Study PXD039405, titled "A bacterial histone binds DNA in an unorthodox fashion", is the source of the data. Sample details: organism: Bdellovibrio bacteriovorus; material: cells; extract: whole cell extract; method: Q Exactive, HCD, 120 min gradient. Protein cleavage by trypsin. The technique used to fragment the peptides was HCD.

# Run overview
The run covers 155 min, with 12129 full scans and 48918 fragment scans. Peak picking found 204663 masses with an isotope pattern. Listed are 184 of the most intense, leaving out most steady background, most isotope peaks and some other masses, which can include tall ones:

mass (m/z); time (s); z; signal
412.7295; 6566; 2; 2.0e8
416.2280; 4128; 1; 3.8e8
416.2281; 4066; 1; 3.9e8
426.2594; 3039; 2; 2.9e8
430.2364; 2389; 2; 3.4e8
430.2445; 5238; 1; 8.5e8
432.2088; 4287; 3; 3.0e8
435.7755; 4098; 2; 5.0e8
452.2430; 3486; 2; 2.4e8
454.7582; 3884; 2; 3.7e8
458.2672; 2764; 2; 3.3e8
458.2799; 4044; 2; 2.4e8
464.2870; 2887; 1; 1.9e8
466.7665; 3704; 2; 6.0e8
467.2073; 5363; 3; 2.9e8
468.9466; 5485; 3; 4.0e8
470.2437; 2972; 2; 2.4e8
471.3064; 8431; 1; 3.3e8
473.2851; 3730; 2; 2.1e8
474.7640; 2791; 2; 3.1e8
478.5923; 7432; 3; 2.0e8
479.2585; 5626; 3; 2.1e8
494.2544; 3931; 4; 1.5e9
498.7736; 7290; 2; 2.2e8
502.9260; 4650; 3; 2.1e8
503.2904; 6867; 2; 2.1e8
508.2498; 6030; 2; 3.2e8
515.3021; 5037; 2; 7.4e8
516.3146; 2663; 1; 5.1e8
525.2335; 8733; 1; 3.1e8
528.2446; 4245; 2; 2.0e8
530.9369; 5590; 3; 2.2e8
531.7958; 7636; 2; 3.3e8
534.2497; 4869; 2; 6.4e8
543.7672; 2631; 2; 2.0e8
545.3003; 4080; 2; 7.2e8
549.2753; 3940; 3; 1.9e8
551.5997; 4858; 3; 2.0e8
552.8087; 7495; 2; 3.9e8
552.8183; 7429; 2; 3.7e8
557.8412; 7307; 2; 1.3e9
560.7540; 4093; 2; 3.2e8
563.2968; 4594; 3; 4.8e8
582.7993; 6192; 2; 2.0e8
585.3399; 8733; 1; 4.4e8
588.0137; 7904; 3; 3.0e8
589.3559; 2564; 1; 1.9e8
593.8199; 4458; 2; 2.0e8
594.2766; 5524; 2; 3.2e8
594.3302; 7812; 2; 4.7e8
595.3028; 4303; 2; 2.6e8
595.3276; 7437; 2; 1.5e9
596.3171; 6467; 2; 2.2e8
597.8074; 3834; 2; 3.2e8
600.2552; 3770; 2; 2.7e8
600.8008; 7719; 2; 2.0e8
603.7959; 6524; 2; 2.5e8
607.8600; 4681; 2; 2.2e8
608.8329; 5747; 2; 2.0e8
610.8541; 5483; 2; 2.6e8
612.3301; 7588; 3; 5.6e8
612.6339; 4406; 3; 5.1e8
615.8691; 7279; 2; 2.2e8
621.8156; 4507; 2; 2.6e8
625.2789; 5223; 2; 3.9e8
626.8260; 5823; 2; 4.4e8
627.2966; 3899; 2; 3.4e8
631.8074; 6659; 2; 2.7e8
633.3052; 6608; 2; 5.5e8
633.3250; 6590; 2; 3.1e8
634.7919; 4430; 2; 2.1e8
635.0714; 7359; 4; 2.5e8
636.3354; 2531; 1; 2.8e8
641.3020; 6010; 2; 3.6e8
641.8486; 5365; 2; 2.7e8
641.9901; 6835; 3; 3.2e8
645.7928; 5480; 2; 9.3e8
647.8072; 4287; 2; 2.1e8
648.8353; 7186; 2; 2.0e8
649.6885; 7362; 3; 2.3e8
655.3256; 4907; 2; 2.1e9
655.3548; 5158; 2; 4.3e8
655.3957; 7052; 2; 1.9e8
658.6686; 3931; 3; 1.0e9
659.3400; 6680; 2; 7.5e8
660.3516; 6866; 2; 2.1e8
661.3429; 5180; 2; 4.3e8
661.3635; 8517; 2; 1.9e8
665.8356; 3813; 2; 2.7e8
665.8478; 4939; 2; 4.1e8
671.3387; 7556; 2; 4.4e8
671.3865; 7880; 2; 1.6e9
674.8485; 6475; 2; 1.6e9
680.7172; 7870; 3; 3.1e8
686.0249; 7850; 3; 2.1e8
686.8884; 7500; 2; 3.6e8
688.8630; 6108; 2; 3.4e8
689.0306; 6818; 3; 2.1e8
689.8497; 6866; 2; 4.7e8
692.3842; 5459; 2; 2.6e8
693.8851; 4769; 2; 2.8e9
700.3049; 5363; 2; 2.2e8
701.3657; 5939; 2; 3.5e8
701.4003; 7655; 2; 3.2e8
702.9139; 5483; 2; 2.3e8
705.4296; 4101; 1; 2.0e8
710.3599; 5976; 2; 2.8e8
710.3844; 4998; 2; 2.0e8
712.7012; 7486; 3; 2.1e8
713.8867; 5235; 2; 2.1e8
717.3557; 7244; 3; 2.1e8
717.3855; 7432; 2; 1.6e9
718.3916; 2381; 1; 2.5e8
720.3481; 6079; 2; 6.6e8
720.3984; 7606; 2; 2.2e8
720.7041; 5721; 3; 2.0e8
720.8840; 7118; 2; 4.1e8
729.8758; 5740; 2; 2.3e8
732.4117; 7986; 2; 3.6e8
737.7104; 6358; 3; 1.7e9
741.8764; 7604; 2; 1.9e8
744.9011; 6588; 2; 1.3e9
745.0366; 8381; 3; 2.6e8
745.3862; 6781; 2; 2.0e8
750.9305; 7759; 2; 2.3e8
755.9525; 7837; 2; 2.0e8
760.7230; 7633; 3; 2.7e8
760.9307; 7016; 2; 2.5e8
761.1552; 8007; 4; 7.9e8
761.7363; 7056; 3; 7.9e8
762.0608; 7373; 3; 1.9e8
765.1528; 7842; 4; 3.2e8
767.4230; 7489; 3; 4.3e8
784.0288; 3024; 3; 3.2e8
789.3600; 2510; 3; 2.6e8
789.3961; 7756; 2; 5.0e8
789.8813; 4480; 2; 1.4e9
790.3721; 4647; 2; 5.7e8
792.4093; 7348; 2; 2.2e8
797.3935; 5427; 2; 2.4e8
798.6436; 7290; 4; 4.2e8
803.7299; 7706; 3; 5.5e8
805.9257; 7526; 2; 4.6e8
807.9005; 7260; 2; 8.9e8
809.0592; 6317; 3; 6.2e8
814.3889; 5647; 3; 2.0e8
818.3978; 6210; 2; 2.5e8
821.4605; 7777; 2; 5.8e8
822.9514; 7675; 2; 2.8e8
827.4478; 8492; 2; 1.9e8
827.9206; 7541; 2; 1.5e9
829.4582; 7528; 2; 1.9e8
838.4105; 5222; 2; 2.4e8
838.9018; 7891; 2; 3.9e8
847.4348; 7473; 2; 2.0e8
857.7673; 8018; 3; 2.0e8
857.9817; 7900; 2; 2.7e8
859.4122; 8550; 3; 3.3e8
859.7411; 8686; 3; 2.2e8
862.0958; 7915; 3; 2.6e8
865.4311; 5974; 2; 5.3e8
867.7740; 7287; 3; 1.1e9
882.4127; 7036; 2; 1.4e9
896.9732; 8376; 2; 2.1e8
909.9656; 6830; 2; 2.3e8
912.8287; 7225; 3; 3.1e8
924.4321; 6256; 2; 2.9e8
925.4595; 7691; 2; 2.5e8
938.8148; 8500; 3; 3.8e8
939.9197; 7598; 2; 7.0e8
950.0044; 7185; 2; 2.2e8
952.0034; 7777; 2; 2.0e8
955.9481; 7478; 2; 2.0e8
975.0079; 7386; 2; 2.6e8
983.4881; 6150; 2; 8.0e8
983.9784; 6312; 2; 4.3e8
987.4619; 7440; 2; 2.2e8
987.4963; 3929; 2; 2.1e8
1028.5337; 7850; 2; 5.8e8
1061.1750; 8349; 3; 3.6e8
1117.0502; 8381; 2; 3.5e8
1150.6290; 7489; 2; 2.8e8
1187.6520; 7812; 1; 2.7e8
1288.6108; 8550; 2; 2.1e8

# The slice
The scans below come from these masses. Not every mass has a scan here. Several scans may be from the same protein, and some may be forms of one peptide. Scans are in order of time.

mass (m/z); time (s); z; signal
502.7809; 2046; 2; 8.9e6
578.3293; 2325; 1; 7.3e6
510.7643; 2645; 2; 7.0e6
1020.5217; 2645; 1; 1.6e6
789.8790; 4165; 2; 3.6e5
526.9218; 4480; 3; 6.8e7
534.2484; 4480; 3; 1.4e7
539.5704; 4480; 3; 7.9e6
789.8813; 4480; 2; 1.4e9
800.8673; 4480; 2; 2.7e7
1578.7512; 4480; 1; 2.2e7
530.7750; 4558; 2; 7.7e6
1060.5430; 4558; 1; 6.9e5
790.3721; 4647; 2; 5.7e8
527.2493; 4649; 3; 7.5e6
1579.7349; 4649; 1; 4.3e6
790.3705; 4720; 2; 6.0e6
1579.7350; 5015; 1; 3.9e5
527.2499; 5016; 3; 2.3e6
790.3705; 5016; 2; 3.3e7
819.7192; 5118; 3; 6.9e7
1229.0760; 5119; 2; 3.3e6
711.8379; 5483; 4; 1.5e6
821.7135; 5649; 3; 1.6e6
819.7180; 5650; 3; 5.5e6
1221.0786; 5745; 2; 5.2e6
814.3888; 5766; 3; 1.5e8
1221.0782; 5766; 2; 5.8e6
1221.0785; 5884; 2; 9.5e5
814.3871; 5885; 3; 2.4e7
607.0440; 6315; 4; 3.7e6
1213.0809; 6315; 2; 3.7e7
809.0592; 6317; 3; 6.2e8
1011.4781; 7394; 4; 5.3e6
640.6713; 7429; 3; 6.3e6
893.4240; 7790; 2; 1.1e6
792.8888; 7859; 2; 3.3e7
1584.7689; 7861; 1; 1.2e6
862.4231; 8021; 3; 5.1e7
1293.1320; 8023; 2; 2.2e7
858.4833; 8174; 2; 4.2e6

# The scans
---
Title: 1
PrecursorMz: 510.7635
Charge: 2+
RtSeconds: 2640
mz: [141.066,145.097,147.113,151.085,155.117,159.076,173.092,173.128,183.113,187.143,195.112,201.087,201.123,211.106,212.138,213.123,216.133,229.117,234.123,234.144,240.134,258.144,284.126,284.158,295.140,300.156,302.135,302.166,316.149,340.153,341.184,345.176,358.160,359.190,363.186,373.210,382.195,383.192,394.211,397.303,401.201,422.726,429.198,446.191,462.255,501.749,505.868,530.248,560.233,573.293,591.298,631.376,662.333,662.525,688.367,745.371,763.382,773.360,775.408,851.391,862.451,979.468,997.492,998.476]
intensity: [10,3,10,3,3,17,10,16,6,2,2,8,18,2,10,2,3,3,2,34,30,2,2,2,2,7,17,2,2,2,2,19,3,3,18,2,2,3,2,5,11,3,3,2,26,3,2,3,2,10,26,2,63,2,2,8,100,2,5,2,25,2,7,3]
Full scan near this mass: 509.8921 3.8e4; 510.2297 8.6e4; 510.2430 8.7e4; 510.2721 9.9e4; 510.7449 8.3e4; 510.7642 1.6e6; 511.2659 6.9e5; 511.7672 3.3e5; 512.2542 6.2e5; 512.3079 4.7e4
Hits:
1) GTVTAEVESK (very strong, 99%)
Source protein: Major outer membrane protein (Bd0427, Q6MQN4)
Fragment ions:
b2-H2O 141.066
TA-CO internal 145.097
y1 147.113
b2 159.076
TA internal 173.092
TV-CO internal 173.128
TV-H2O internal 183.113
AE internal 201.087
TV internal 201.123
EV-H2O internal 211.106
y2-H2O 216.133
EV internal 229.117
y2 234.144
b3-H2O 240.134
b3 258.144
TAE-H2O internal 284.126
AEV internal 300.156
TAE internal 302.135
VES internal 316.149
b4-H2O 341.184
y3-H2O 345.176
EVE internal 358.160
b4 359.190
y3 363.186
TVTA internal 373.210
y7 2+ 382.195
VTAE internal 401.201
y8-H2O 2+ 422.726
AEVE internal 429.198
y4 462.255
y5 591.298
y6 662.333
y7-H2O 745.371
y7 763.382
y8 862.451

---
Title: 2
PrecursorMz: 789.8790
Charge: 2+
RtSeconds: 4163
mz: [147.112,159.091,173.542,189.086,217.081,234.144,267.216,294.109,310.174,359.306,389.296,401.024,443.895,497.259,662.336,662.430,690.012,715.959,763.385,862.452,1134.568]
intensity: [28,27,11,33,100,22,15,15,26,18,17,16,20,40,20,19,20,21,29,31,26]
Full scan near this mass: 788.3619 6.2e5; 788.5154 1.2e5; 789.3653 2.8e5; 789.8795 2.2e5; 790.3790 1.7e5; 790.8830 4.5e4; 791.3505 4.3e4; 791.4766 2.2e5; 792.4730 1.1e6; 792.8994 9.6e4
Compared with scan 1, this peptide measures about 558.23 Da heavier. Shared peaks include that scan's y1, y2, y6, y7 and y8.
Hits:
1) SELDNGTVTAEVESK (very strong, 99%)
Source protein: Major outer membrane protein (Bd0427, Q6MQN4)
Fragment ions:
y1 147.112
a2 189.086
b2 217.081
y2 234.144
y6 662.336
y7 763.385
y8 862.452
y11 1134.568

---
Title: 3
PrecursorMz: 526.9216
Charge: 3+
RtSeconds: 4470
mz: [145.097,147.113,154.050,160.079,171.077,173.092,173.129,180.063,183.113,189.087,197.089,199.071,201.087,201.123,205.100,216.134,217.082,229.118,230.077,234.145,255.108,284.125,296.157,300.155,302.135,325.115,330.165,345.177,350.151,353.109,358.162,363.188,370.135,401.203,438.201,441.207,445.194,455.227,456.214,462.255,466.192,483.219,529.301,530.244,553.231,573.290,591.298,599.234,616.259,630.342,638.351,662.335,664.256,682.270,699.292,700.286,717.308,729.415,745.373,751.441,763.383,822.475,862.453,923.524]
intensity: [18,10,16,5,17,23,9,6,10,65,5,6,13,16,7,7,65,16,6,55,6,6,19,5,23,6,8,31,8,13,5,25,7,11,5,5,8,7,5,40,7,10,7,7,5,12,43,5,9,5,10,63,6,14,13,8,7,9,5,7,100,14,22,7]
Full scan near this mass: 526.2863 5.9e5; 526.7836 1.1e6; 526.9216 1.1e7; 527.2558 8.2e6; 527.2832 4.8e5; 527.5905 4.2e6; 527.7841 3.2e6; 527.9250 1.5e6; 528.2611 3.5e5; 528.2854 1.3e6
Same neutral mass as scan 2, in a different charge state, but 5 min later. Shared peaks include that scan's b2, y1, y2, y6, y7 and y8.
Hits:
1) SELDNGTVTAEVESK (very strong, 99%)
Source protein: Major outer membrane protein (Bd0427, Q6MQN4)
Fragment ions:
y1 147.113
y3-H2O 2+ 173.092
TV-CO internal 173.129
TV-H2O internal 183.113
a2 189.087
b2-H2O 199.071
AE internal 201.087
TV internal 201.123
y2-H2O 216.134
b2 217.082
LD internal 229.118
DN internal 230.077
y2 234.145
TAE-H2O internal 284.125
y5 2+ 296.157
AEV internal 300.155
TAE internal 302.135
b3 330.165
y3-H2O 345.177
ELD internal 358.162
y3 363.188
VTAE internal 401.203
b4 445.194
y4 462.255
y5-H2O 573.290
y5 591.298
b6-NH3 599.234
b6 616.259
y6 662.335
b7-H2O 699.292
b7-NH3 700.286
b7 717.308
y7-H2O 745.373
y7 763.383
y8 862.453

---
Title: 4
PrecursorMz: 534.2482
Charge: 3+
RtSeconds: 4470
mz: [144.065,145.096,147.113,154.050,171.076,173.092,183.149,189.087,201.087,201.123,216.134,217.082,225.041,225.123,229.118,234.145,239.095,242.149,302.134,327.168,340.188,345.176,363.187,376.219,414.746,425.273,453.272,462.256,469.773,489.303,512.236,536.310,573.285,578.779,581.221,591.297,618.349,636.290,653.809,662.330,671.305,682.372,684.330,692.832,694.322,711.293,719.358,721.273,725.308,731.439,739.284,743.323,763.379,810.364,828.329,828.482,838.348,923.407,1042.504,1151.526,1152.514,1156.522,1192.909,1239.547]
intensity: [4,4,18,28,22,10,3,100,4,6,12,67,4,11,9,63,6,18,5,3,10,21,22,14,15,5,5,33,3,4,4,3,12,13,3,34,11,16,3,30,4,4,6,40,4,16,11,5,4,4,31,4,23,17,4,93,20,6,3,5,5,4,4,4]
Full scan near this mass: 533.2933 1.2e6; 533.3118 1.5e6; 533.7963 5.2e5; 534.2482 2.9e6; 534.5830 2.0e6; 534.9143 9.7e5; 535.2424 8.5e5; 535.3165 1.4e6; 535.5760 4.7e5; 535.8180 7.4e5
Compared with scan 2, the neutral mass is about 21.98 Da heavier. The peaks in common include scan 2's b2, y1, y2, y6 and y7.
Hits:
1) SELDNGTVTAEVESK with a sodium ion in place of a proton (+21.982 Da) (unlocalised) (strong, 90%)
Source protein: Major outer membrane protein (Bd0427, Q6MQN4)
Fragment ions:
y1 147.113
y3-H2O 2+ 173.092
a2 189.087
AE internal 201.087
TV internal 201.123
y2-H2O 216.134
b2 217.082
EV internal 229.118
y2 234.145
TAE internal 302.134
y3-H2O 345.176
y3 363.187
y4 462.256
y5-H2O 573.285
b5 581.221
y5 591.297
y12 2+ 636.290
y6 662.330
y13 2+ 692.832
a7 711.293
b7-H2O 721.273
b7 739.284
y7 763.379
a8 810.364
b8 838.348

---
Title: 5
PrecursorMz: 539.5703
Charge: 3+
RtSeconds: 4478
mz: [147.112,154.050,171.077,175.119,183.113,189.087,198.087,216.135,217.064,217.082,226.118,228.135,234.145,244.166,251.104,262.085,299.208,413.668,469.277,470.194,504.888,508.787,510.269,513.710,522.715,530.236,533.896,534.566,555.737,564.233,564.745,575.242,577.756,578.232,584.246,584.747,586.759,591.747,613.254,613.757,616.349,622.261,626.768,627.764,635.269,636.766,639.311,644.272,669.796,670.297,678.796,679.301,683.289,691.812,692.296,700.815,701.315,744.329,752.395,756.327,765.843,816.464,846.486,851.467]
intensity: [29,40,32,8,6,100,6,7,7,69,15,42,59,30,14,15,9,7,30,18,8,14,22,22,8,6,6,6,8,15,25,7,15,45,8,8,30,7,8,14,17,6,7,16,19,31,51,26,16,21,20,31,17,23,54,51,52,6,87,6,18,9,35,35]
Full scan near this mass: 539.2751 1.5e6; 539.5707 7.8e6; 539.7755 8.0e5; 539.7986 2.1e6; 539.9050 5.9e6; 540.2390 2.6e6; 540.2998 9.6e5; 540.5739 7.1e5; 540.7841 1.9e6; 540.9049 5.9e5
Hits: not identified

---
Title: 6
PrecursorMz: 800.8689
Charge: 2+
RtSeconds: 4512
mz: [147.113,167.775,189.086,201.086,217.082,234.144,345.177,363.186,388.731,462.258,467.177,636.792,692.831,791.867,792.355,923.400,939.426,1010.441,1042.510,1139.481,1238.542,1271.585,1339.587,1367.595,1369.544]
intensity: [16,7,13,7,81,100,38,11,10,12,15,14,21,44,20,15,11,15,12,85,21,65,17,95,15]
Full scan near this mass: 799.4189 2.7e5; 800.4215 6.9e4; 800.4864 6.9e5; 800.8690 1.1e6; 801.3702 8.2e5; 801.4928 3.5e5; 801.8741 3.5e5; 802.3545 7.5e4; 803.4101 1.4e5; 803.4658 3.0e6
The same neutral mass as scan 4, in a different charge state. Shared peaks include that scan's b2, y1, y2, y3, y4 and y13 2+.
Hits:
1) SELDNGTVTAEVESK and a sodium ion in place of a proton (+21.982 Da), position not fixed by the fragments (strong, 90%)
Source protein: Major outer membrane protein (Bd0427, Q6MQN4)
Fragment ions:
y1 147.113
a2 189.086
AE internal 201.086
b2 217.082
y2 234.144
y3-H2O 345.177
y3 363.186
y4 462.258
b4 467.177
y13 2+ 692.831
precursor-H2O 2+ 791.867
precursor-NH3 2+ 792.355
b10 1010.441
b11 1139.481
b12 1238.542
y12 1271.585
b13 1367.595

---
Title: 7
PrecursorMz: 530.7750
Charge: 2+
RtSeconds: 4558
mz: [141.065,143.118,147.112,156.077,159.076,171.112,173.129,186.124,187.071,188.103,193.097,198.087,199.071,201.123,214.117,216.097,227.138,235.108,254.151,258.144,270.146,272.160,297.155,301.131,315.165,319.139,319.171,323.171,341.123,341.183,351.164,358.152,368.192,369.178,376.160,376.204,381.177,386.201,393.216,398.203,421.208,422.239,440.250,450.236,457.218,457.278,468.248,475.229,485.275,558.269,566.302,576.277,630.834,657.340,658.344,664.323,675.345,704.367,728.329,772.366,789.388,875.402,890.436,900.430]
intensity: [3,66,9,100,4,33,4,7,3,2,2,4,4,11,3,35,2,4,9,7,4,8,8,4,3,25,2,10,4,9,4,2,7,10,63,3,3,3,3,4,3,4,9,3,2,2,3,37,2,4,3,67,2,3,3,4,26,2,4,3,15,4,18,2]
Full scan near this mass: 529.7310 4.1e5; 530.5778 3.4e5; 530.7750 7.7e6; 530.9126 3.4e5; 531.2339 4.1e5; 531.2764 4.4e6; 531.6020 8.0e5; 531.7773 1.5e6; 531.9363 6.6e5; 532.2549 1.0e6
Hits:
1) GLTNVTVGYH (very strong, 99%)
Source protein: Major outer membrane protein (Bd0427, Q6MQN4)
Fragment ions:
a2 143.118
y1 156.077
b2 171.112
VT-CO internal 173.129
NV-CO internal 186.124
TN-CO internal 188.103
TN-H2O internal 198.087
VT internal 201.123
NV internal 214.117
TN internal 216.097
b3-H2O 254.151
TVG internal 258.144
b3 272.160
TNV-H2O internal 297.155
y2-H2O 301.131
TNV internal 315.165
y2 319.139
y3-H2O 358.152
b4-H2O 368.192
b4-NH3 369.178
y3 376.160
b4 386.201
TVGY internal 421.208
y4-H2O 457.218
a5 457.278
b5-NH3 468.248
y4 475.229
b5 485.275
y5-H2O 558.269
y5 576.277
y6-H2O 657.340
y6 675.345
y7-NH3 772.366
y7 789.388
y8 890.436

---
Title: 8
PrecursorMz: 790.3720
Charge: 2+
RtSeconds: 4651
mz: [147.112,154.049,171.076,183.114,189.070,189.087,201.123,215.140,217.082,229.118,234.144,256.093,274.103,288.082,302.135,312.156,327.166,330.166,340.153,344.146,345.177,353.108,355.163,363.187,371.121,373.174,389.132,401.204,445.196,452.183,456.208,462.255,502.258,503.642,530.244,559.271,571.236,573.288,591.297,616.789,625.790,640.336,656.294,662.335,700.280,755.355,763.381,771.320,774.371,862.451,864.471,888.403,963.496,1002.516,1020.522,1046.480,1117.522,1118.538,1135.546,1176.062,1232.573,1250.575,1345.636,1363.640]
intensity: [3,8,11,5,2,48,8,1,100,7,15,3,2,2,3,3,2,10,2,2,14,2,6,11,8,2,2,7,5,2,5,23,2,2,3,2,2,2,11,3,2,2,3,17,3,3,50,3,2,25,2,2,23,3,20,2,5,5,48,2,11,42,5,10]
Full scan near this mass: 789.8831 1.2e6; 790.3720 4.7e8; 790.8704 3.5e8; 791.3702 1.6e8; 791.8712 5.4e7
Relative to scan 2, this peptide measures about 0.99 Da heavier. Recurring here: that scan's b2, y1, y2, y6, y7 and y8. Shifted by that mass: that scan's y11 to 1135.546.
Hits:
1) SELDN(+0.98)GTVTAEVESK (very strong, 99%)
Source protein: Major outer membrane protein (Bd0427, Q6MQN4)
Fragment ions:
y1 147.112
TV-H2O internal 183.114
a2 189.087
TV internal 201.123
b2 217.082
LD internal 229.118
y2 234.144
N(+0.98)GT-H2O internal 256.093
N(+0.98)GT internal 274.103
DN(+0.98)G internal 288.082
TAE internal 302.135
b3-H2O 312.156
b3 330.166
LDN(+0.98) internal 344.146
y3-H2O 345.177
y3 363.187
N(+0.98)GTV internal 373.174
DN(+0.98)GT internal 389.132
VTAE internal 401.204
b4 445.196
y4 462.255
y11-H2O 2+ 559.271
y5-H2O 573.288
y5 591.297
y12-H2O 2+ 616.789
y12 2+ 625.790
y6 662.335
b7-H2O 700.280
y7 763.381
y8 862.451
y9 963.496
y10-H2O 1002.516
y10 1020.522
y11 1135.546
y12-H2O 1232.573
y12 1250.575
y13-H2O 1345.636

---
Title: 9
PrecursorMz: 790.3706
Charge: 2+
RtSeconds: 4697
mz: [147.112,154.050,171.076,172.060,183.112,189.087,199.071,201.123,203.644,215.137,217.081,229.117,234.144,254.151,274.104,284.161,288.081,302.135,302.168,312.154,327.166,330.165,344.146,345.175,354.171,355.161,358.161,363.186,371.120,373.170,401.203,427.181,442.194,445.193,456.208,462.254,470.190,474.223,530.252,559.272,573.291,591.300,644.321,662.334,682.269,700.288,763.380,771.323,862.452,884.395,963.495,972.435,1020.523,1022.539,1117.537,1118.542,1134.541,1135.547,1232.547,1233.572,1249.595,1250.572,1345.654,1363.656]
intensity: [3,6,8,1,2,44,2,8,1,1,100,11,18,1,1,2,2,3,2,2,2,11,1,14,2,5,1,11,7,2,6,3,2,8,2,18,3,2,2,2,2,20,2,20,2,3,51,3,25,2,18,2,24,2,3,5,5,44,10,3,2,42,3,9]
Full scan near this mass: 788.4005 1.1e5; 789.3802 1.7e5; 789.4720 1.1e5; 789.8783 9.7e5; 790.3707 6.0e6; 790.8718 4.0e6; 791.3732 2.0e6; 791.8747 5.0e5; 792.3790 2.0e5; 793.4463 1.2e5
Same precursor as scan 8. The peaks in common include that scan's y5, y6, y7, y8, y9, y10, y11 and y12.
Hits:
1) SELDN(+0.98)GTVTAEVESK (very strong, 99%)
Source protein: Major outer membrane protein (Bd0427, Q6MQN4)
Fragment ions:
y1 147.112
TV-H2O internal 183.112
a2 189.087
b2-H2O 199.071
TV internal 201.123
b2 217.081
LD internal 229.117
y2 234.144
N(+0.98)GT internal 274.104
DN(+0.98)G internal 288.081
TAE internal 302.135
a3 302.168
b3-H2O 312.154
b3 330.165
LDN(+0.98) internal 344.146
y3-H2O 345.175
ELD internal 358.161
y3 363.186
N(+0.98)GTV internal 373.170
VTAE internal 401.203
b4-H2O 427.181
b4 445.193
y4 462.254
y11-H2O 2+ 559.272
y5-H2O 573.291
y5 591.300
y6-H2O 644.321
y6 662.334
y7 763.380
y8 862.452
y9 963.495
y10 1020.523
y11-H2O 1117.537
y11 1135.547
y12 1250.572
y13-H2O 1345.654
y13 1363.656

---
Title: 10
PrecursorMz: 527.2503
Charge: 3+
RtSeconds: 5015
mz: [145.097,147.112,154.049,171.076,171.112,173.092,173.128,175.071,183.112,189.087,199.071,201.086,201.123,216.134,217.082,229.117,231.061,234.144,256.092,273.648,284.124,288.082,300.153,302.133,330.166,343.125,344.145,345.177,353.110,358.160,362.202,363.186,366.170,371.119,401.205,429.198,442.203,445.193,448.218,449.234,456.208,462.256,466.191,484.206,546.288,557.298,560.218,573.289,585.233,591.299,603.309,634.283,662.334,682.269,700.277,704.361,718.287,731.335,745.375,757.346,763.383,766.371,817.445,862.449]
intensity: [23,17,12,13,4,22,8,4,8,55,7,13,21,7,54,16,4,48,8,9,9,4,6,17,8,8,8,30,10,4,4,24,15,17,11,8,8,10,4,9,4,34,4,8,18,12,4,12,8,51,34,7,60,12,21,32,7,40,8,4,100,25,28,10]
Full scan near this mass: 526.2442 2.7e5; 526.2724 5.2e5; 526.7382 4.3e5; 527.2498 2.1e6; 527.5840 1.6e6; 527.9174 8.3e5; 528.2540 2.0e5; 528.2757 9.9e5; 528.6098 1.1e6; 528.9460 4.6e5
Same neutral mass as scan 8, in a different charge state, but 6 min later. Shared peaks include that scan's y1, y2, y3, y4, y5, y6, y7 and y8.
Hits:
1) SELDN(+0.98)GTVTAEVESK (very strong, 98%)
Source protein: Major outer membrane protein (Bd0427, Q6MQN4)
Fragment ions:
y1 147.112
y3-H2O 2+ 173.092
TV-CO internal 173.128
TV-H2O internal 183.112
a2 189.087
b2-H2O 199.071
AE internal 201.086
TV internal 201.123
y2-H2O 216.134
b2 217.082
LD internal 229.117
DN(+0.98) internal 231.061
y2 234.144
TAE-H2O internal 284.124
DN(+0.98)G internal 288.082
AEV internal 300.153
TAE internal 302.133
b3 330.166
LDN(+0.98) internal 344.145
y3-H2O 345.177
ELD internal 358.160
y3 363.186
VTAE internal 401.205
AEVE internal 429.198
b4 445.193
y4 462.256
b5 560.218
y5-H2O 573.289
y5 591.299
y6 662.334
b7-H2O 700.277
b7 718.287
y7-H2O 745.375
y7 763.383
y8 862.449

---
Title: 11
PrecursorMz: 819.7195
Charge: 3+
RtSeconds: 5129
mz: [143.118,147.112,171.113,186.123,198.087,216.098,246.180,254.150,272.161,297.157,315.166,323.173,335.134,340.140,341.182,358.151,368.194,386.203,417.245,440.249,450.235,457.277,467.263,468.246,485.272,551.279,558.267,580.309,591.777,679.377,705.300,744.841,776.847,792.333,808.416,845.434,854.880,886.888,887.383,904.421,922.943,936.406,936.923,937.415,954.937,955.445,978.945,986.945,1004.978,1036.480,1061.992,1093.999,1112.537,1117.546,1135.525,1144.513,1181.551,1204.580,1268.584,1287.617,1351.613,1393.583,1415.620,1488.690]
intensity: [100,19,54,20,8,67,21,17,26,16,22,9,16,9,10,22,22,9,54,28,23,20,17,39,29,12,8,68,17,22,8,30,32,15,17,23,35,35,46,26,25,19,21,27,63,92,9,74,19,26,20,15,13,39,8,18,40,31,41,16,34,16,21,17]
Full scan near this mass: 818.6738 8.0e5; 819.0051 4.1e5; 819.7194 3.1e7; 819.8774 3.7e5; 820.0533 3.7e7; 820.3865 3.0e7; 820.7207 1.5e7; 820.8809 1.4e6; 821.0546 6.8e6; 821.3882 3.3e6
Relative to scan 7, the neutral mass is about 1396.60 Da heavier. The peaks in common include that scan's b2, b3, b4 and b5.
Hits:
1) GLTNVTVGYHM(+15.99)SPEM(+15.99)EVYGNVK (very strong, 99%)
Source protein: Major outer membrane protein (Bd0427, Q6MQN4)
Fragment ions:
a2 143.118
y1 147.112
b2 171.113
TN-H2O internal 198.087
TN internal 216.098
y2 246.180
b3-H2O 254.150
b3 272.161
TNV-H2O internal 297.157
TNV internal 315.166
YGN internal 335.134
GYH internal 358.151
b4-H2O 368.194
b4 386.203
y4 417.245
a5 457.277
b5-H2O 467.263
b5-NH3 468.246
b5 485.272
y5 580.309
y6 679.377
y13-CH4SO 2+ 744.841
y13 2+ 776.847
y7 808.416
y15-CH4SO 2+ 854.880
y15 2+ 886.888
y15 2+ isotope 887.383
y16-CH4SO 2+ 904.421
y16 2+ 936.406
y17-CH4SO 2+ 954.937
y8 955.445
y17 2+ 986.945
y18 2+ 1036.480
y10-CH4SO 1117.546
y10 1181.551
y11-CH4SO 1204.580
y11 1268.584
y12-CH4SO 1351.613
y12 1415.620

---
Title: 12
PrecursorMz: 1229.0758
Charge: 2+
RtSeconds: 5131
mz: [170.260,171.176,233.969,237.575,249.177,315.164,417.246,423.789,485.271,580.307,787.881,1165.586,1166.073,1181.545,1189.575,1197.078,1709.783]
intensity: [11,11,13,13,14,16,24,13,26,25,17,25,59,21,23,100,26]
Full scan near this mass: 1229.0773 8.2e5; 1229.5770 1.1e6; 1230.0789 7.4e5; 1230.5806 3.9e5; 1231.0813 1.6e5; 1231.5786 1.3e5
The same neutral mass as scan 11, at another charge and at about the same time. Recurring here: that scan's b5, y4, y5 and y10.
Hits:
1) GLTNVTVGYHM(+15.99)SPEM(+15.99)EVYGNVK (weak, 60%)
Source protein: Major outer membrane protein (Bd0427, Q6MQN4), if the peptide is right
Fragment ions:
TNV internal 315.164
y4 417.246
b5 485.271
y5 580.307
y10 1181.545
b11 1189.575
precursor-CH4SO 2+ 1197.078

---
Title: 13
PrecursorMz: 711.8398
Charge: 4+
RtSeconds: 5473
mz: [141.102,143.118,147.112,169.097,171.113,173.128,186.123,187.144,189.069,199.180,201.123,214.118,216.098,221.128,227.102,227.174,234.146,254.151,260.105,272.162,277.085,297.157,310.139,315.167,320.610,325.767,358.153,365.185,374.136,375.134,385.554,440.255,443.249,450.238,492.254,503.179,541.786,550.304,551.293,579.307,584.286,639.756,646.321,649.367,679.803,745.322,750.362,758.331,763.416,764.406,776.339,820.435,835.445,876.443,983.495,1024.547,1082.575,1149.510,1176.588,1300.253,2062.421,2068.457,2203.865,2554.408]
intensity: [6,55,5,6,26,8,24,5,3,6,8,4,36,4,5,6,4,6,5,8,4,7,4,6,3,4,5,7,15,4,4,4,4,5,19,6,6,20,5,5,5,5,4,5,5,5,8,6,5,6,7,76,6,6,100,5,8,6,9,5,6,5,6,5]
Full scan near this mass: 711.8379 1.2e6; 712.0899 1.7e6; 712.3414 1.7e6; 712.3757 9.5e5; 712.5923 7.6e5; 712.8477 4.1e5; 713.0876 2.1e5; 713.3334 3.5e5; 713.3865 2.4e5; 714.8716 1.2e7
Hits:
1) GLTNVTVGYHMSPEM(+15.99)EVYGNVK(+57.02)MSK (very weak, 20%)
2) GLTNVTVGYHM(+15.99)SPEMEVYGNVK(+57.02)MSK (very weak, 20%)
Source protein: Major outer membrane protein (Bd0427, Q6MQN4), if the peptide is right
Fragment ions for the first candidate:
a2 143.118
y1 147.112
b2 171.113
VT-CO internal 173.128
NV-CO internal 186.123
VT internal 201.123
NV internal 214.118
TN internal 216.098
PE internal 227.102
y2 234.146
b3-H2O 254.151
b3 272.162
EM(+15.99) internal 277.085
TNV-H2O internal 297.157
TNV internal 315.167
GYH internal 358.153
y3 365.185
PEM(+15.99) internal 374.136
y8 2+ 492.254
PEM(+15.99)E internal 503.179
y9 2+ 541.786
y4 550.304
y5 649.367
y6 763.416
y7 820.435
y8 983.495
y9 1082.575

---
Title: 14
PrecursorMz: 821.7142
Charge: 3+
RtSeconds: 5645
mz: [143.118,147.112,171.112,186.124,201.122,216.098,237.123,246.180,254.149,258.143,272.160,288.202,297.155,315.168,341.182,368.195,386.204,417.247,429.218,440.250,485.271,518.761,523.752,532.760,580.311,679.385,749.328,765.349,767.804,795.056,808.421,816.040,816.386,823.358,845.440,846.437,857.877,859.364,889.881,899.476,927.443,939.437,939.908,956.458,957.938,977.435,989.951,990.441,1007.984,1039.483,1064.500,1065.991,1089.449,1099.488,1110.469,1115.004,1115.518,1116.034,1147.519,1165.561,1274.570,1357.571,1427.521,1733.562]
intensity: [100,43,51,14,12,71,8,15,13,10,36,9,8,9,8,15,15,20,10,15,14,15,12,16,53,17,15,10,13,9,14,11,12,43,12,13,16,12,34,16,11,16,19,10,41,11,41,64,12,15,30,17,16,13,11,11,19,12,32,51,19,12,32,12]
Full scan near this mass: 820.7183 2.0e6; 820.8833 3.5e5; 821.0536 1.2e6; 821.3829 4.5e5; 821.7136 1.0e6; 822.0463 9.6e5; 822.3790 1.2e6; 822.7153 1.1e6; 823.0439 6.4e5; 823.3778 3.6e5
Hits: not identified

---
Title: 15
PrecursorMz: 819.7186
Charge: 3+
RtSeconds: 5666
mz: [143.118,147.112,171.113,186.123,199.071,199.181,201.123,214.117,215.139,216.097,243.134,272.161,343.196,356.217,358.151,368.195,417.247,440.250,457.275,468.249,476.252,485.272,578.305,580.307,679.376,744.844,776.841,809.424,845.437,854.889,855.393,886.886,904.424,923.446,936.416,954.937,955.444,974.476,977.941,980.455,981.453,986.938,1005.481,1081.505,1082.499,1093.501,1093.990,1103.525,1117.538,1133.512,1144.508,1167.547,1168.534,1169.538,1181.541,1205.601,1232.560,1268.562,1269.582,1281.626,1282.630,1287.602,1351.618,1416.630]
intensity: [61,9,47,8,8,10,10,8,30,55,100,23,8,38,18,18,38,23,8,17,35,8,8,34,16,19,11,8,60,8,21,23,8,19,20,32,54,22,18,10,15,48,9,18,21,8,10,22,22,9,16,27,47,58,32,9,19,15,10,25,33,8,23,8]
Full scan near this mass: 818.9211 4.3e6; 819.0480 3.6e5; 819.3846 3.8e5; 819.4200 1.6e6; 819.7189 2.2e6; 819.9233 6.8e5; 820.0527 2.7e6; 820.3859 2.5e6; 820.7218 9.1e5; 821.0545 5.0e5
Same precursor as scan 11, but 9 min later. Shared peaks include that scan's y6, y8, y10, y11, y13 2+, y15 2+, y16 2+ and y17 2+.
Hits:
1) GLTNVTVGYHM(+15.99)SPEM(+15.99)EVYGNVK (very strong, 99%)
Source protein: Major outer membrane protein (Bd0427, Q6MQN4)
Fragment ions:
a2 143.118
y1 147.112
b2 171.113
b3 272.161
y3-NH3 343.196
GYH internal 358.151
b4-H2O 368.195
y4 417.247
a5 457.275
b5-NH3 468.249
b5 485.272
y5 580.307
y6 679.376
y13-CH4SO 2+ 744.844
y13 2+ 776.841
y15-CH4SO 2+ 854.889
y15 2+ 886.886
y16-CH4SO 2+ 904.424
y16 2+ 936.416
y17-CH4SO 2+ 954.937
y8 955.444
y17-H2O 2+ 977.941
y17 2+ 986.938
y19 2+ 1093.501
y10 1181.541
y11 1268.562
y12-CH4SO 1351.618

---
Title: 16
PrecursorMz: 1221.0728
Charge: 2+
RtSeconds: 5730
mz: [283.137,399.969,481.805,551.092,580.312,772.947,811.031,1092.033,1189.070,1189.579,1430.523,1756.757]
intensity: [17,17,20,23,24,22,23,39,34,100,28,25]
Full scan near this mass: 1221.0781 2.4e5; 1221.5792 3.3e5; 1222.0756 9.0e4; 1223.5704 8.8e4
Hits:
1) GLTNVTVGYHM(+15.99)SPEMEVYGNVK (weak, 45%)
2) GLTNVTVGYHMSPEM(+15.99)EVYGNVK (very weak, 15%)
Source protein: Major outer membrane protein (Bd0427, Q6MQN4), if the peptide is right
Fragment ions for the first candidate:
y5 580.312
b11 1189.579
y15 1756.757

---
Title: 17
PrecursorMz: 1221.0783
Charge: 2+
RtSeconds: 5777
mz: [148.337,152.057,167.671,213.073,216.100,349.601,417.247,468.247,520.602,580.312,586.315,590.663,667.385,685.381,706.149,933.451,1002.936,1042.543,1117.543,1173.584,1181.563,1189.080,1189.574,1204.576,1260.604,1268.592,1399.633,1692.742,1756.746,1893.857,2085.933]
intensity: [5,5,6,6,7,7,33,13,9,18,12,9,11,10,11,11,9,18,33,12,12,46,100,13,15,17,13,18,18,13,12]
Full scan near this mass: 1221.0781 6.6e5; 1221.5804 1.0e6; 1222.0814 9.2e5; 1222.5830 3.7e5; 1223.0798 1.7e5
Against scan 15, this peptide measures about 15.99 Da lighter. Recurring here: scan 15's y4, y5 and y10.
Hits:
1) GLTNVTVGYHMSPEM(+15.99)EVYGNVK (strong, 90%)
Source protein: Major outer membrane protein (Bd0427, Q6MQN4)
Fragment ions:
y4 417.247
b5-NH3 468.247
y5 580.312
b6 586.315
b7-H2O 667.385
b7 685.381
b10 1042.543
b11 1173.584
y10 1181.563
precursor-CH4SO 2+ 1189.080
precursor-CH4SO 2+ isotope 1189.574
b12 1260.604
y11 1268.592
y12 1399.633
y15 1756.746

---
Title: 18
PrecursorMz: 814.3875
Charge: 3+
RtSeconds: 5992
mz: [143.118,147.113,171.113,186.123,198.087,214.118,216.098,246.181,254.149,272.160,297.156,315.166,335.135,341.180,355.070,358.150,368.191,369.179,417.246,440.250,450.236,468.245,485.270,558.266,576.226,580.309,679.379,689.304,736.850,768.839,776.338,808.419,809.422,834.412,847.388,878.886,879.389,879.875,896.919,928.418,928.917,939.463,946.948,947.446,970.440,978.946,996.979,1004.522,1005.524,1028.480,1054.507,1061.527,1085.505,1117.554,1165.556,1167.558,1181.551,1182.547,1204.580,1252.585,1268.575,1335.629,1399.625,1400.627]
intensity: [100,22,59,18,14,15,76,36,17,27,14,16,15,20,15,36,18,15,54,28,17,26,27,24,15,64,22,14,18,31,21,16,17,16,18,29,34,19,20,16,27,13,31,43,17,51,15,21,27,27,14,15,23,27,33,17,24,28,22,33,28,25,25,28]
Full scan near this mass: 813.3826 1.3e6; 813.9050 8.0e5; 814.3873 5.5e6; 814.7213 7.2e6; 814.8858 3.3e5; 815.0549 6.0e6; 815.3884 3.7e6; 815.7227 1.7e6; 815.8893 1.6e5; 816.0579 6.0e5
Same neutral mass as scan 17, at another charge, but 4 min later. A modification may sit on another residue here, which would move the fragments between the two sites. Recurring here: scan 17's y4, y5 and y12.
Hits:
1) GLTNVTVGYHM(+15.99)SPEMEVYGNVK (strong, 95%)
Source protein: Major outer membrane protein (Bd0427, Q6MQN4)
Fragment ions:
a2 143.118
y1 147.113
b2 171.113
NV-CO internal 186.123
TN-H2O internal 198.087
NV internal 214.118
TN internal 216.098
y2 246.181
b3-H2O 254.149
b3 272.160
TNV-H2O internal 297.156
TNV internal 315.166
YGN internal 335.135
GYH internal 358.150
b4-H2O 368.191
b4-NH3 369.179
y4 417.246
b5-NH3 468.245
b5 485.270
y5 580.309
y6 679.379
y13-CH4SO 2+ 736.850
y13 2+ 768.839
y7 808.419
y15 2+ 878.886
y15 2+ isotope 879.389
y16 2+ 928.418
y16 2+ isotope 928.917
y8 939.463
y17-CH4SO 2+ 946.948
y17-CH4SO 2+ isotope 947.446
y17-NH3 2+ 970.440
y17 2+ 978.946
y18 2+ 1028.480
y19 2+ 1085.505
y10 1165.556
y11 1252.585
y12-CH4SO 1335.629
y12 1399.625
y12 isotope 1400.627

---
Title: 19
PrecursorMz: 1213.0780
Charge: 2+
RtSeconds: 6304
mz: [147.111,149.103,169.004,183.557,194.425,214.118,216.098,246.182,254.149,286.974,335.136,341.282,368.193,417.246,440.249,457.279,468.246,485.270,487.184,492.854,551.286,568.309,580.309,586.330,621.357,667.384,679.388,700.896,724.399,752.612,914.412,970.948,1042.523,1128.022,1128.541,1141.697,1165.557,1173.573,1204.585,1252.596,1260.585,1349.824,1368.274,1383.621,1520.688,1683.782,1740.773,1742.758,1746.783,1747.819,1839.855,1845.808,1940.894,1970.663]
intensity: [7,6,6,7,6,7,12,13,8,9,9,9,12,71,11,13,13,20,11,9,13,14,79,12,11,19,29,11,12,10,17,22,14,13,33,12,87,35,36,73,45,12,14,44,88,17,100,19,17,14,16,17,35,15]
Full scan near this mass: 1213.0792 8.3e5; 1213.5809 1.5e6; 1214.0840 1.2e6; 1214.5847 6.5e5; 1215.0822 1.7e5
Against scan 18, this peptide measures about 16.00 Da lighter. Shared peaks include that scan's b5, y1, y2, y4, y5, y6, y10 and y11. Moved by the same mass, divided by the ion's charge: that scan's y12 to 1383.621, y17 2+ to 970.948.
Hits:
1) GLTNVTVGYHMSPEMEVYGNVK (very strong, 99%)
Source protein: Major outer membrane protein (Bd0427, Q6MQN4)
Fragment ions:
y1 147.111
NV internal 214.118
TN internal 216.098
y2 246.182
b3-H2O 254.149
YGN internal 335.136
b4-H2O 368.193
y4 417.246
a5 457.279
b5-NH3 468.246
b5 485.270
PEME internal 487.184
b6-H2O 568.309
y5 580.309
b6 586.330
b7-H2O 667.384
y6 679.388
b8-H2O 724.399
b17-H2O 2+ 914.412
y17 2+ 970.948
b10 1042.523
y20 2+ 1128.022
y10 1165.557
b11 1173.573
precursor-NH3 2+ 1204.585
y11 1252.596
b12 1260.585
y12 1383.621
y13 1520.688
y14 1683.782
y15 1740.773
b16 1746.783
y16 1839.855
y17 1940.894

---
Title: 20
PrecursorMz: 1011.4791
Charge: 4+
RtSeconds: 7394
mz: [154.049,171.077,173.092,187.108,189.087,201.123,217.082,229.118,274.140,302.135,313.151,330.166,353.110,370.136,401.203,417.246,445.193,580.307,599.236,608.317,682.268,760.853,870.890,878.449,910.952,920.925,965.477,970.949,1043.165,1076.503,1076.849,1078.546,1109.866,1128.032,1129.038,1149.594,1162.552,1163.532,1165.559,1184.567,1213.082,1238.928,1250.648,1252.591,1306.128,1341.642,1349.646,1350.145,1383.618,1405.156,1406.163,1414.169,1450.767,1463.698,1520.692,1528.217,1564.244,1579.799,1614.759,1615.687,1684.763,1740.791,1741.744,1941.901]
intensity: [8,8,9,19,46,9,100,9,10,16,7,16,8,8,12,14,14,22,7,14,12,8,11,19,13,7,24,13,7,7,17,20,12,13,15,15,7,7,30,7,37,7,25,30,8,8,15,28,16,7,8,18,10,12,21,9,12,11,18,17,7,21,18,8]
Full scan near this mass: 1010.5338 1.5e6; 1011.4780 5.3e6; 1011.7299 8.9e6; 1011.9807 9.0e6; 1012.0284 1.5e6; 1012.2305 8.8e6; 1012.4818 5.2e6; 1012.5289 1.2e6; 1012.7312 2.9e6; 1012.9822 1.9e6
Relative to scan 19, the neutral mass is about 1617.75 Da heavier. The peaks in common include that scan's y5, y10, y11, y12, y13, y15, y17 2+ and y20 2+.
Hits:
1) SELDNGTVTAEVESK(+58.01)GLTNVTVGYHMSPEMEVYGNVK (moderate, 75%)
Source protein: Major outer membrane protein (Bd0427, Q6MQN4), if the peptide is right
Fragment ions:
TA internal 173.092
a2 189.087
TV internal 201.123
b2 217.082
LD internal 229.118
SK(+58.01) internal 274.140
TAE internal 302.135
b3 330.166
VTAE internal 401.203
y4 417.246
b4 445.193
y5 580.307
b6-NH3 599.236
y13 2+ 760.853
y15 2+ 870.890
y17 2+ 970.949
y29 3+ 1076.503
y20 2+ 1128.032
y10 1165.559
y21 2+ 1184.567
y22 2+ 1213.082
y11 1252.591
y23 2+ 1306.128
y24 2+ 1349.646
y24 2+ isotope 1350.145
y12 1383.618
y25-H2O 2+ 1405.156
y25 2+ 1414.169
y26 2+ 1463.698
y13 1520.692
y27 2+ 1528.217
y15 1740.791

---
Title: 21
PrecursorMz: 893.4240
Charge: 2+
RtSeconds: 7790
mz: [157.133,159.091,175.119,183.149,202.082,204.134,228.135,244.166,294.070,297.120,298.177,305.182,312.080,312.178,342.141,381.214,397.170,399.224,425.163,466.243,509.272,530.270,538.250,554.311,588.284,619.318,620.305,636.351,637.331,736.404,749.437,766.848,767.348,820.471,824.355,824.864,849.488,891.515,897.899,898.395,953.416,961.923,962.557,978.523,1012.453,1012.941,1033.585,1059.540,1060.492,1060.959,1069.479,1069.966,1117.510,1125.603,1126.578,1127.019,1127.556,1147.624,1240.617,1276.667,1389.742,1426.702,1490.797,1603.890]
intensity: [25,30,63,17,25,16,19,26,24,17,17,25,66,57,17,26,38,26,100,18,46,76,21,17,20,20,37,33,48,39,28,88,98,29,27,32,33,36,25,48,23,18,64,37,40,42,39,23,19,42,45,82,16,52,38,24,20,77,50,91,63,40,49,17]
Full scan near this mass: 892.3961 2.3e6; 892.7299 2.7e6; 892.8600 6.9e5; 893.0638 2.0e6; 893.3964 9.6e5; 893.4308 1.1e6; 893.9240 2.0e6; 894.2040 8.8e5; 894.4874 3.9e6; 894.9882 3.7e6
Hits:
1) SNGTWDFELVQGFTGK (very strong, 99%)
Source protein: Major outer membrane protein (Bd0427, Q6MQN4)
Fragment ions:
immonium W 159.091
b2 202.082
y2 204.134
y3 305.182
b4-H2O 342.141
y5 509.272
y6-H2O 619.318
y6-NH3 620.305
y6 637.331
y7 736.404
y8 849.488
y9 978.523
y10 1125.603
y11 1240.617
y12 1426.702

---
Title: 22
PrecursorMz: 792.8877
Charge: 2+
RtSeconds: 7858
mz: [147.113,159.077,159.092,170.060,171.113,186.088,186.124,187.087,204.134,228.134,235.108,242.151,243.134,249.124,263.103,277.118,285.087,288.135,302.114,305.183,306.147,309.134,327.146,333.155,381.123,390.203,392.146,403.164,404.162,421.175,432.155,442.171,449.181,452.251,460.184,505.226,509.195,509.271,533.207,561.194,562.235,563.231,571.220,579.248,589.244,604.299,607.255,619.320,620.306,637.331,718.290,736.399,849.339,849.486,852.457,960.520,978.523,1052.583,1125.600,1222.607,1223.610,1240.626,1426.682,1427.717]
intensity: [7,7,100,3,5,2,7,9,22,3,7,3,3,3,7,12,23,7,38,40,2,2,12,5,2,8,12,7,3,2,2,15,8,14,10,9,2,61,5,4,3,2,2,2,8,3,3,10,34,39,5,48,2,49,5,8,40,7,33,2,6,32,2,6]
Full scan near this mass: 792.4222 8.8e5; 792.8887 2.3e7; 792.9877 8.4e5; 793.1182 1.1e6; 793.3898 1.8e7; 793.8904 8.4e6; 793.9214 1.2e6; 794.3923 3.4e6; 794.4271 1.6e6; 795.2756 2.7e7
Compared with scan 21, the neutral mass is about 201.07 Da lighter. The peaks in common include scan 21's y5, y6, y7, y8, y9, y10, y11 and y12.
Hits:
1) GTWDFELVQGFTGK (very strong, 99%)
Source protein: Major outer membrane protein (Bd0427, Q6MQN4)
Fragment ions:
y1 147.113
b2 159.077
immonium W 159.092
QG internal 186.088
y2-H2O 186.124
y2 204.134
VQ internal 228.134
DF-CO internal 235.108
EL internal 243.134
FT internal 249.124
DF internal 263.103
FE internal 277.118
TW internal 288.135
WD internal 302.114
y3 305.183
GFT internal 306.147
b3-H2O 327.146
QGF internal 333.155
FEL internal 390.203
DFE internal 392.146
TWD internal 403.164
b4-H2O 442.171
WDF internal 449.181
y4 452.251
b4 460.184
DFEL internal 505.226
y5 509.271
b5-H2O 589.244
b5 607.255
y6-H2O 619.320
y6-NH3 620.306
y6 637.331
b6-H2O 718.290
y7 736.399
y8 849.486
y9-H2O 960.520
y9 978.523
y10 1125.600
y11-H2O 1222.607
y11-NH3 1223.610
y11 1240.626
y12 1426.682

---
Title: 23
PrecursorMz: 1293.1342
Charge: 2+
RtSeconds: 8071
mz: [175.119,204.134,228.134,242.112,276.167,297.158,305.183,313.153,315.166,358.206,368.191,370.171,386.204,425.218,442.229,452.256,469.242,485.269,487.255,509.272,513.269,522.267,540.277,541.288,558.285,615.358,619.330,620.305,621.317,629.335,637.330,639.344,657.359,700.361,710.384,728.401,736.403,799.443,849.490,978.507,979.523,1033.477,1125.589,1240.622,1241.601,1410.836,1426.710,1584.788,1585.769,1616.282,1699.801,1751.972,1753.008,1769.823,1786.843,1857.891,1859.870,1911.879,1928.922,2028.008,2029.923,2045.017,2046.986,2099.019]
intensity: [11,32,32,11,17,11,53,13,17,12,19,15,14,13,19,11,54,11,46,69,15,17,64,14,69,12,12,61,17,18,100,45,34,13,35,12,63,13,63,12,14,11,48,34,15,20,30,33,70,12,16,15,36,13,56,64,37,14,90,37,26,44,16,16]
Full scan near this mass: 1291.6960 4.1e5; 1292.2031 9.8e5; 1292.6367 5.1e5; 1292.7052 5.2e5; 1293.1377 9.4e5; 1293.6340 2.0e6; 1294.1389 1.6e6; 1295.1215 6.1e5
Compared with scan 21, the neutral mass is about 799.42 Da heavier. Recurring here: scan 21's y5, y6, y7, y8, y9, y10, y11 and y12.
Hits:
1) ATSAGVAVAASN(+0.98)GTWDFELVQGFTGK (strong, 85%)
Source protein: Major outer membrane protein (Bd0427, Q6MQN4)
Fragment ions:
y2 204.134
VQ internal 228.134
b3-H2O 242.112
y3 305.183
b4-H2O 313.153
SAGV internal 315.166
b5-H2O 370.171
y4 452.256
b6-H2O 469.242
b6 487.255
y5 509.272
b7-H2O 540.277
b7 558.285
y6-H2O 619.330
y6-NH3 620.305
y6 637.330
b8-H2O 639.344
b8 657.359
b9-H2O 710.384
b9 728.401
y7 736.403
b10 799.443
y8 849.490
y9 978.507
y10 1125.589
y11 1240.622
y12 1426.710
y14 1584.788
y15 1699.801
y16-NH3 1769.823
y16 1786.843
y17 1857.891
y18-NH3 1911.879
y18 1928.922
y19 2028.008
y20 2099.019

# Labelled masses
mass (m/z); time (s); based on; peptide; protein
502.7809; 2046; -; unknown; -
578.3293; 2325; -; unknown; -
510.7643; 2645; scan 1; GTVTAEVESK; Major outer membrane protein (Q6MQN4)
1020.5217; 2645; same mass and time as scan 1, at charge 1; GTVTAEVESK; Major outer membrane protein (Q6MQN4)
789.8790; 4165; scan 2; SELDNGTVTAEVESK; Major outer membrane protein (Q6MQN4)
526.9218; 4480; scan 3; SELDNGTVTAEVESK; Major outer membrane protein (Q6MQN4)
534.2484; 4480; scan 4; SELDNGTVTAEVESK, carrying a sodium ion in place of a proton (+21.982 Da) at an undetermined site; Major outer membrane protein (Q6MQN4)
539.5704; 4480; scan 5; unknown; -
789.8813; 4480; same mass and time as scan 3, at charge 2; SELDNGTVTAEVESK; Major outer membrane protein (Q6MQN4)
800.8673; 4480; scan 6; SELDNGTVTAEVESK with a sodium ion in place of a proton (+21.982 Da); the site is not settled; Major outer membrane protein (Q6MQN4)
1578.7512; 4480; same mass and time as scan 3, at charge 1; SELDNGTVTAEVESK; Major outer membrane protein (Q6MQN4)
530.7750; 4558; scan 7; GLTNVTVGYH; Major outer membrane protein (Q6MQN4)
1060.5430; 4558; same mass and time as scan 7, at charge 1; GLTNVTVGYH; Major outer membrane protein (Q6MQN4)
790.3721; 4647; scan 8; SELDN(+0.98)GTVTAEVESK; Major outer membrane protein (Q6MQN4)
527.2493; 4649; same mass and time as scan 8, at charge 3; SELDN(+0.98)GTVTAEVESK; Major outer membrane protein (Q6MQN4)
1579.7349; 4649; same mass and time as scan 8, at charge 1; SELDN(+0.98)GTVTAEVESK; Major outer membrane protein (Q6MQN4)
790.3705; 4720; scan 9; SELDN(+0.98)GTVTAEVESK; Major outer membrane protein (Q6MQN4)
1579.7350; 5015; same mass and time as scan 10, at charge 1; SELDN(+0.98)GTVTAEVESK; Major outer membrane protein (Q6MQN4)
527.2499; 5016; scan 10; SELDN(+0.98)GTVTAEVESK; Major outer membrane protein (Q6MQN4)
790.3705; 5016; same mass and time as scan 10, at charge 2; SELDN(+0.98)GTVTAEVESK; Major outer membrane protein (Q6MQN4)
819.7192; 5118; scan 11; GLTNVTVGYHM(+15.99)SPEM(+15.99)EVYGNVK; Major outer membrane protein (Q6MQN4)
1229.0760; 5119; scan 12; GLTNVTVGYHM(+15.99)SPEM(+15.99)EVYGNVK (uncertain); Major outer membrane protein (Q6MQN4), if the peptide is right
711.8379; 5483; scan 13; GLTNVTVGYHMSPEM(+15.99)EVYGNVK(+57.02)MSK (only a guess); Major outer membrane protein (Q6MQN4), if the peptide is right
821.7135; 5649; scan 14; unknown; -
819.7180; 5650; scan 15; GLTNVTVGYHM(+15.99)SPEM(+15.99)EVYGNVK; Major outer membrane protein (Q6MQN4)
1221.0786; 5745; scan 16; GLTNVTVGYHM(+15.99)SPEMEVYGNVK (only a guess); Major outer membrane protein (Q6MQN4), if the peptide is right
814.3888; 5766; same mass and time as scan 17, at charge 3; GLTNVTVGYHMSPEM(+15.99)EVYGNVK; Major outer membrane protein (Q6MQN4)
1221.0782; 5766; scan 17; GLTNVTVGYHMSPEM(+15.99)EVYGNVK; Major outer membrane protein (Q6MQN4)
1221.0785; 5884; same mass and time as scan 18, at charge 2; GLTNVTVGYHM(+15.99)SPEMEVYGNVK; Major outer membrane protein (Q6MQN4)
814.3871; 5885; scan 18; GLTNVTVGYHM(+15.99)SPEMEVYGNVK; Major outer membrane protein (Q6MQN4)
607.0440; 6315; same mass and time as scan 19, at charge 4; GLTNVTVGYHMSPEMEVYGNVK; Major outer membrane protein (Q6MQN4)
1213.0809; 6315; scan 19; GLTNVTVGYHMSPEMEVYGNVK; Major outer membrane protein (Q6MQN4)
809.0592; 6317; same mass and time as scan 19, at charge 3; GLTNVTVGYHMSPEMEVYGNVK; Major outer membrane protein (Q6MQN4)
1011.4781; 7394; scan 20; SELDNGTVTAEVESK(+58.01)GLTNVTVGYHMSPEMEVYGNVK (uncertain); Major outer membrane protein (Q6MQN4), if the peptide is right
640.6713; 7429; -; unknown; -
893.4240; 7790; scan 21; SNGTWDFELVQGFTGK; Major outer membrane protein (Q6MQN4)
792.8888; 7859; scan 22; GTWDFELVQGFTGK; Major outer membrane protein (Q6MQN4)
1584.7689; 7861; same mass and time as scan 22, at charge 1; GTWDFELVQGFTGK; Major outer membrane protein (Q6MQN4)
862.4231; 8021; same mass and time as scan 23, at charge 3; ATSAGVAVAASN(+0.98)GTWDFELVQGFTGK; Major outer membrane protein (Q6MQN4)
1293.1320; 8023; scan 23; ATSAGVAVAASN(+0.98)GTWDFELVQGFTGK; Major outer membrane protein (Q6MQN4)
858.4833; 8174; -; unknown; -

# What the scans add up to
- Scans 1, 2, 3, 4, 6, 7, 8, 9, 10, 11, 15, 17, 18, 19, 21, 22 and 23: 7 peptides of Major outer membrane protein (Bd0427, Q6MQN4). These scans cover residues 150-212 of its 353 residues. Scans 12, 13, 16 and 20 may belong here too.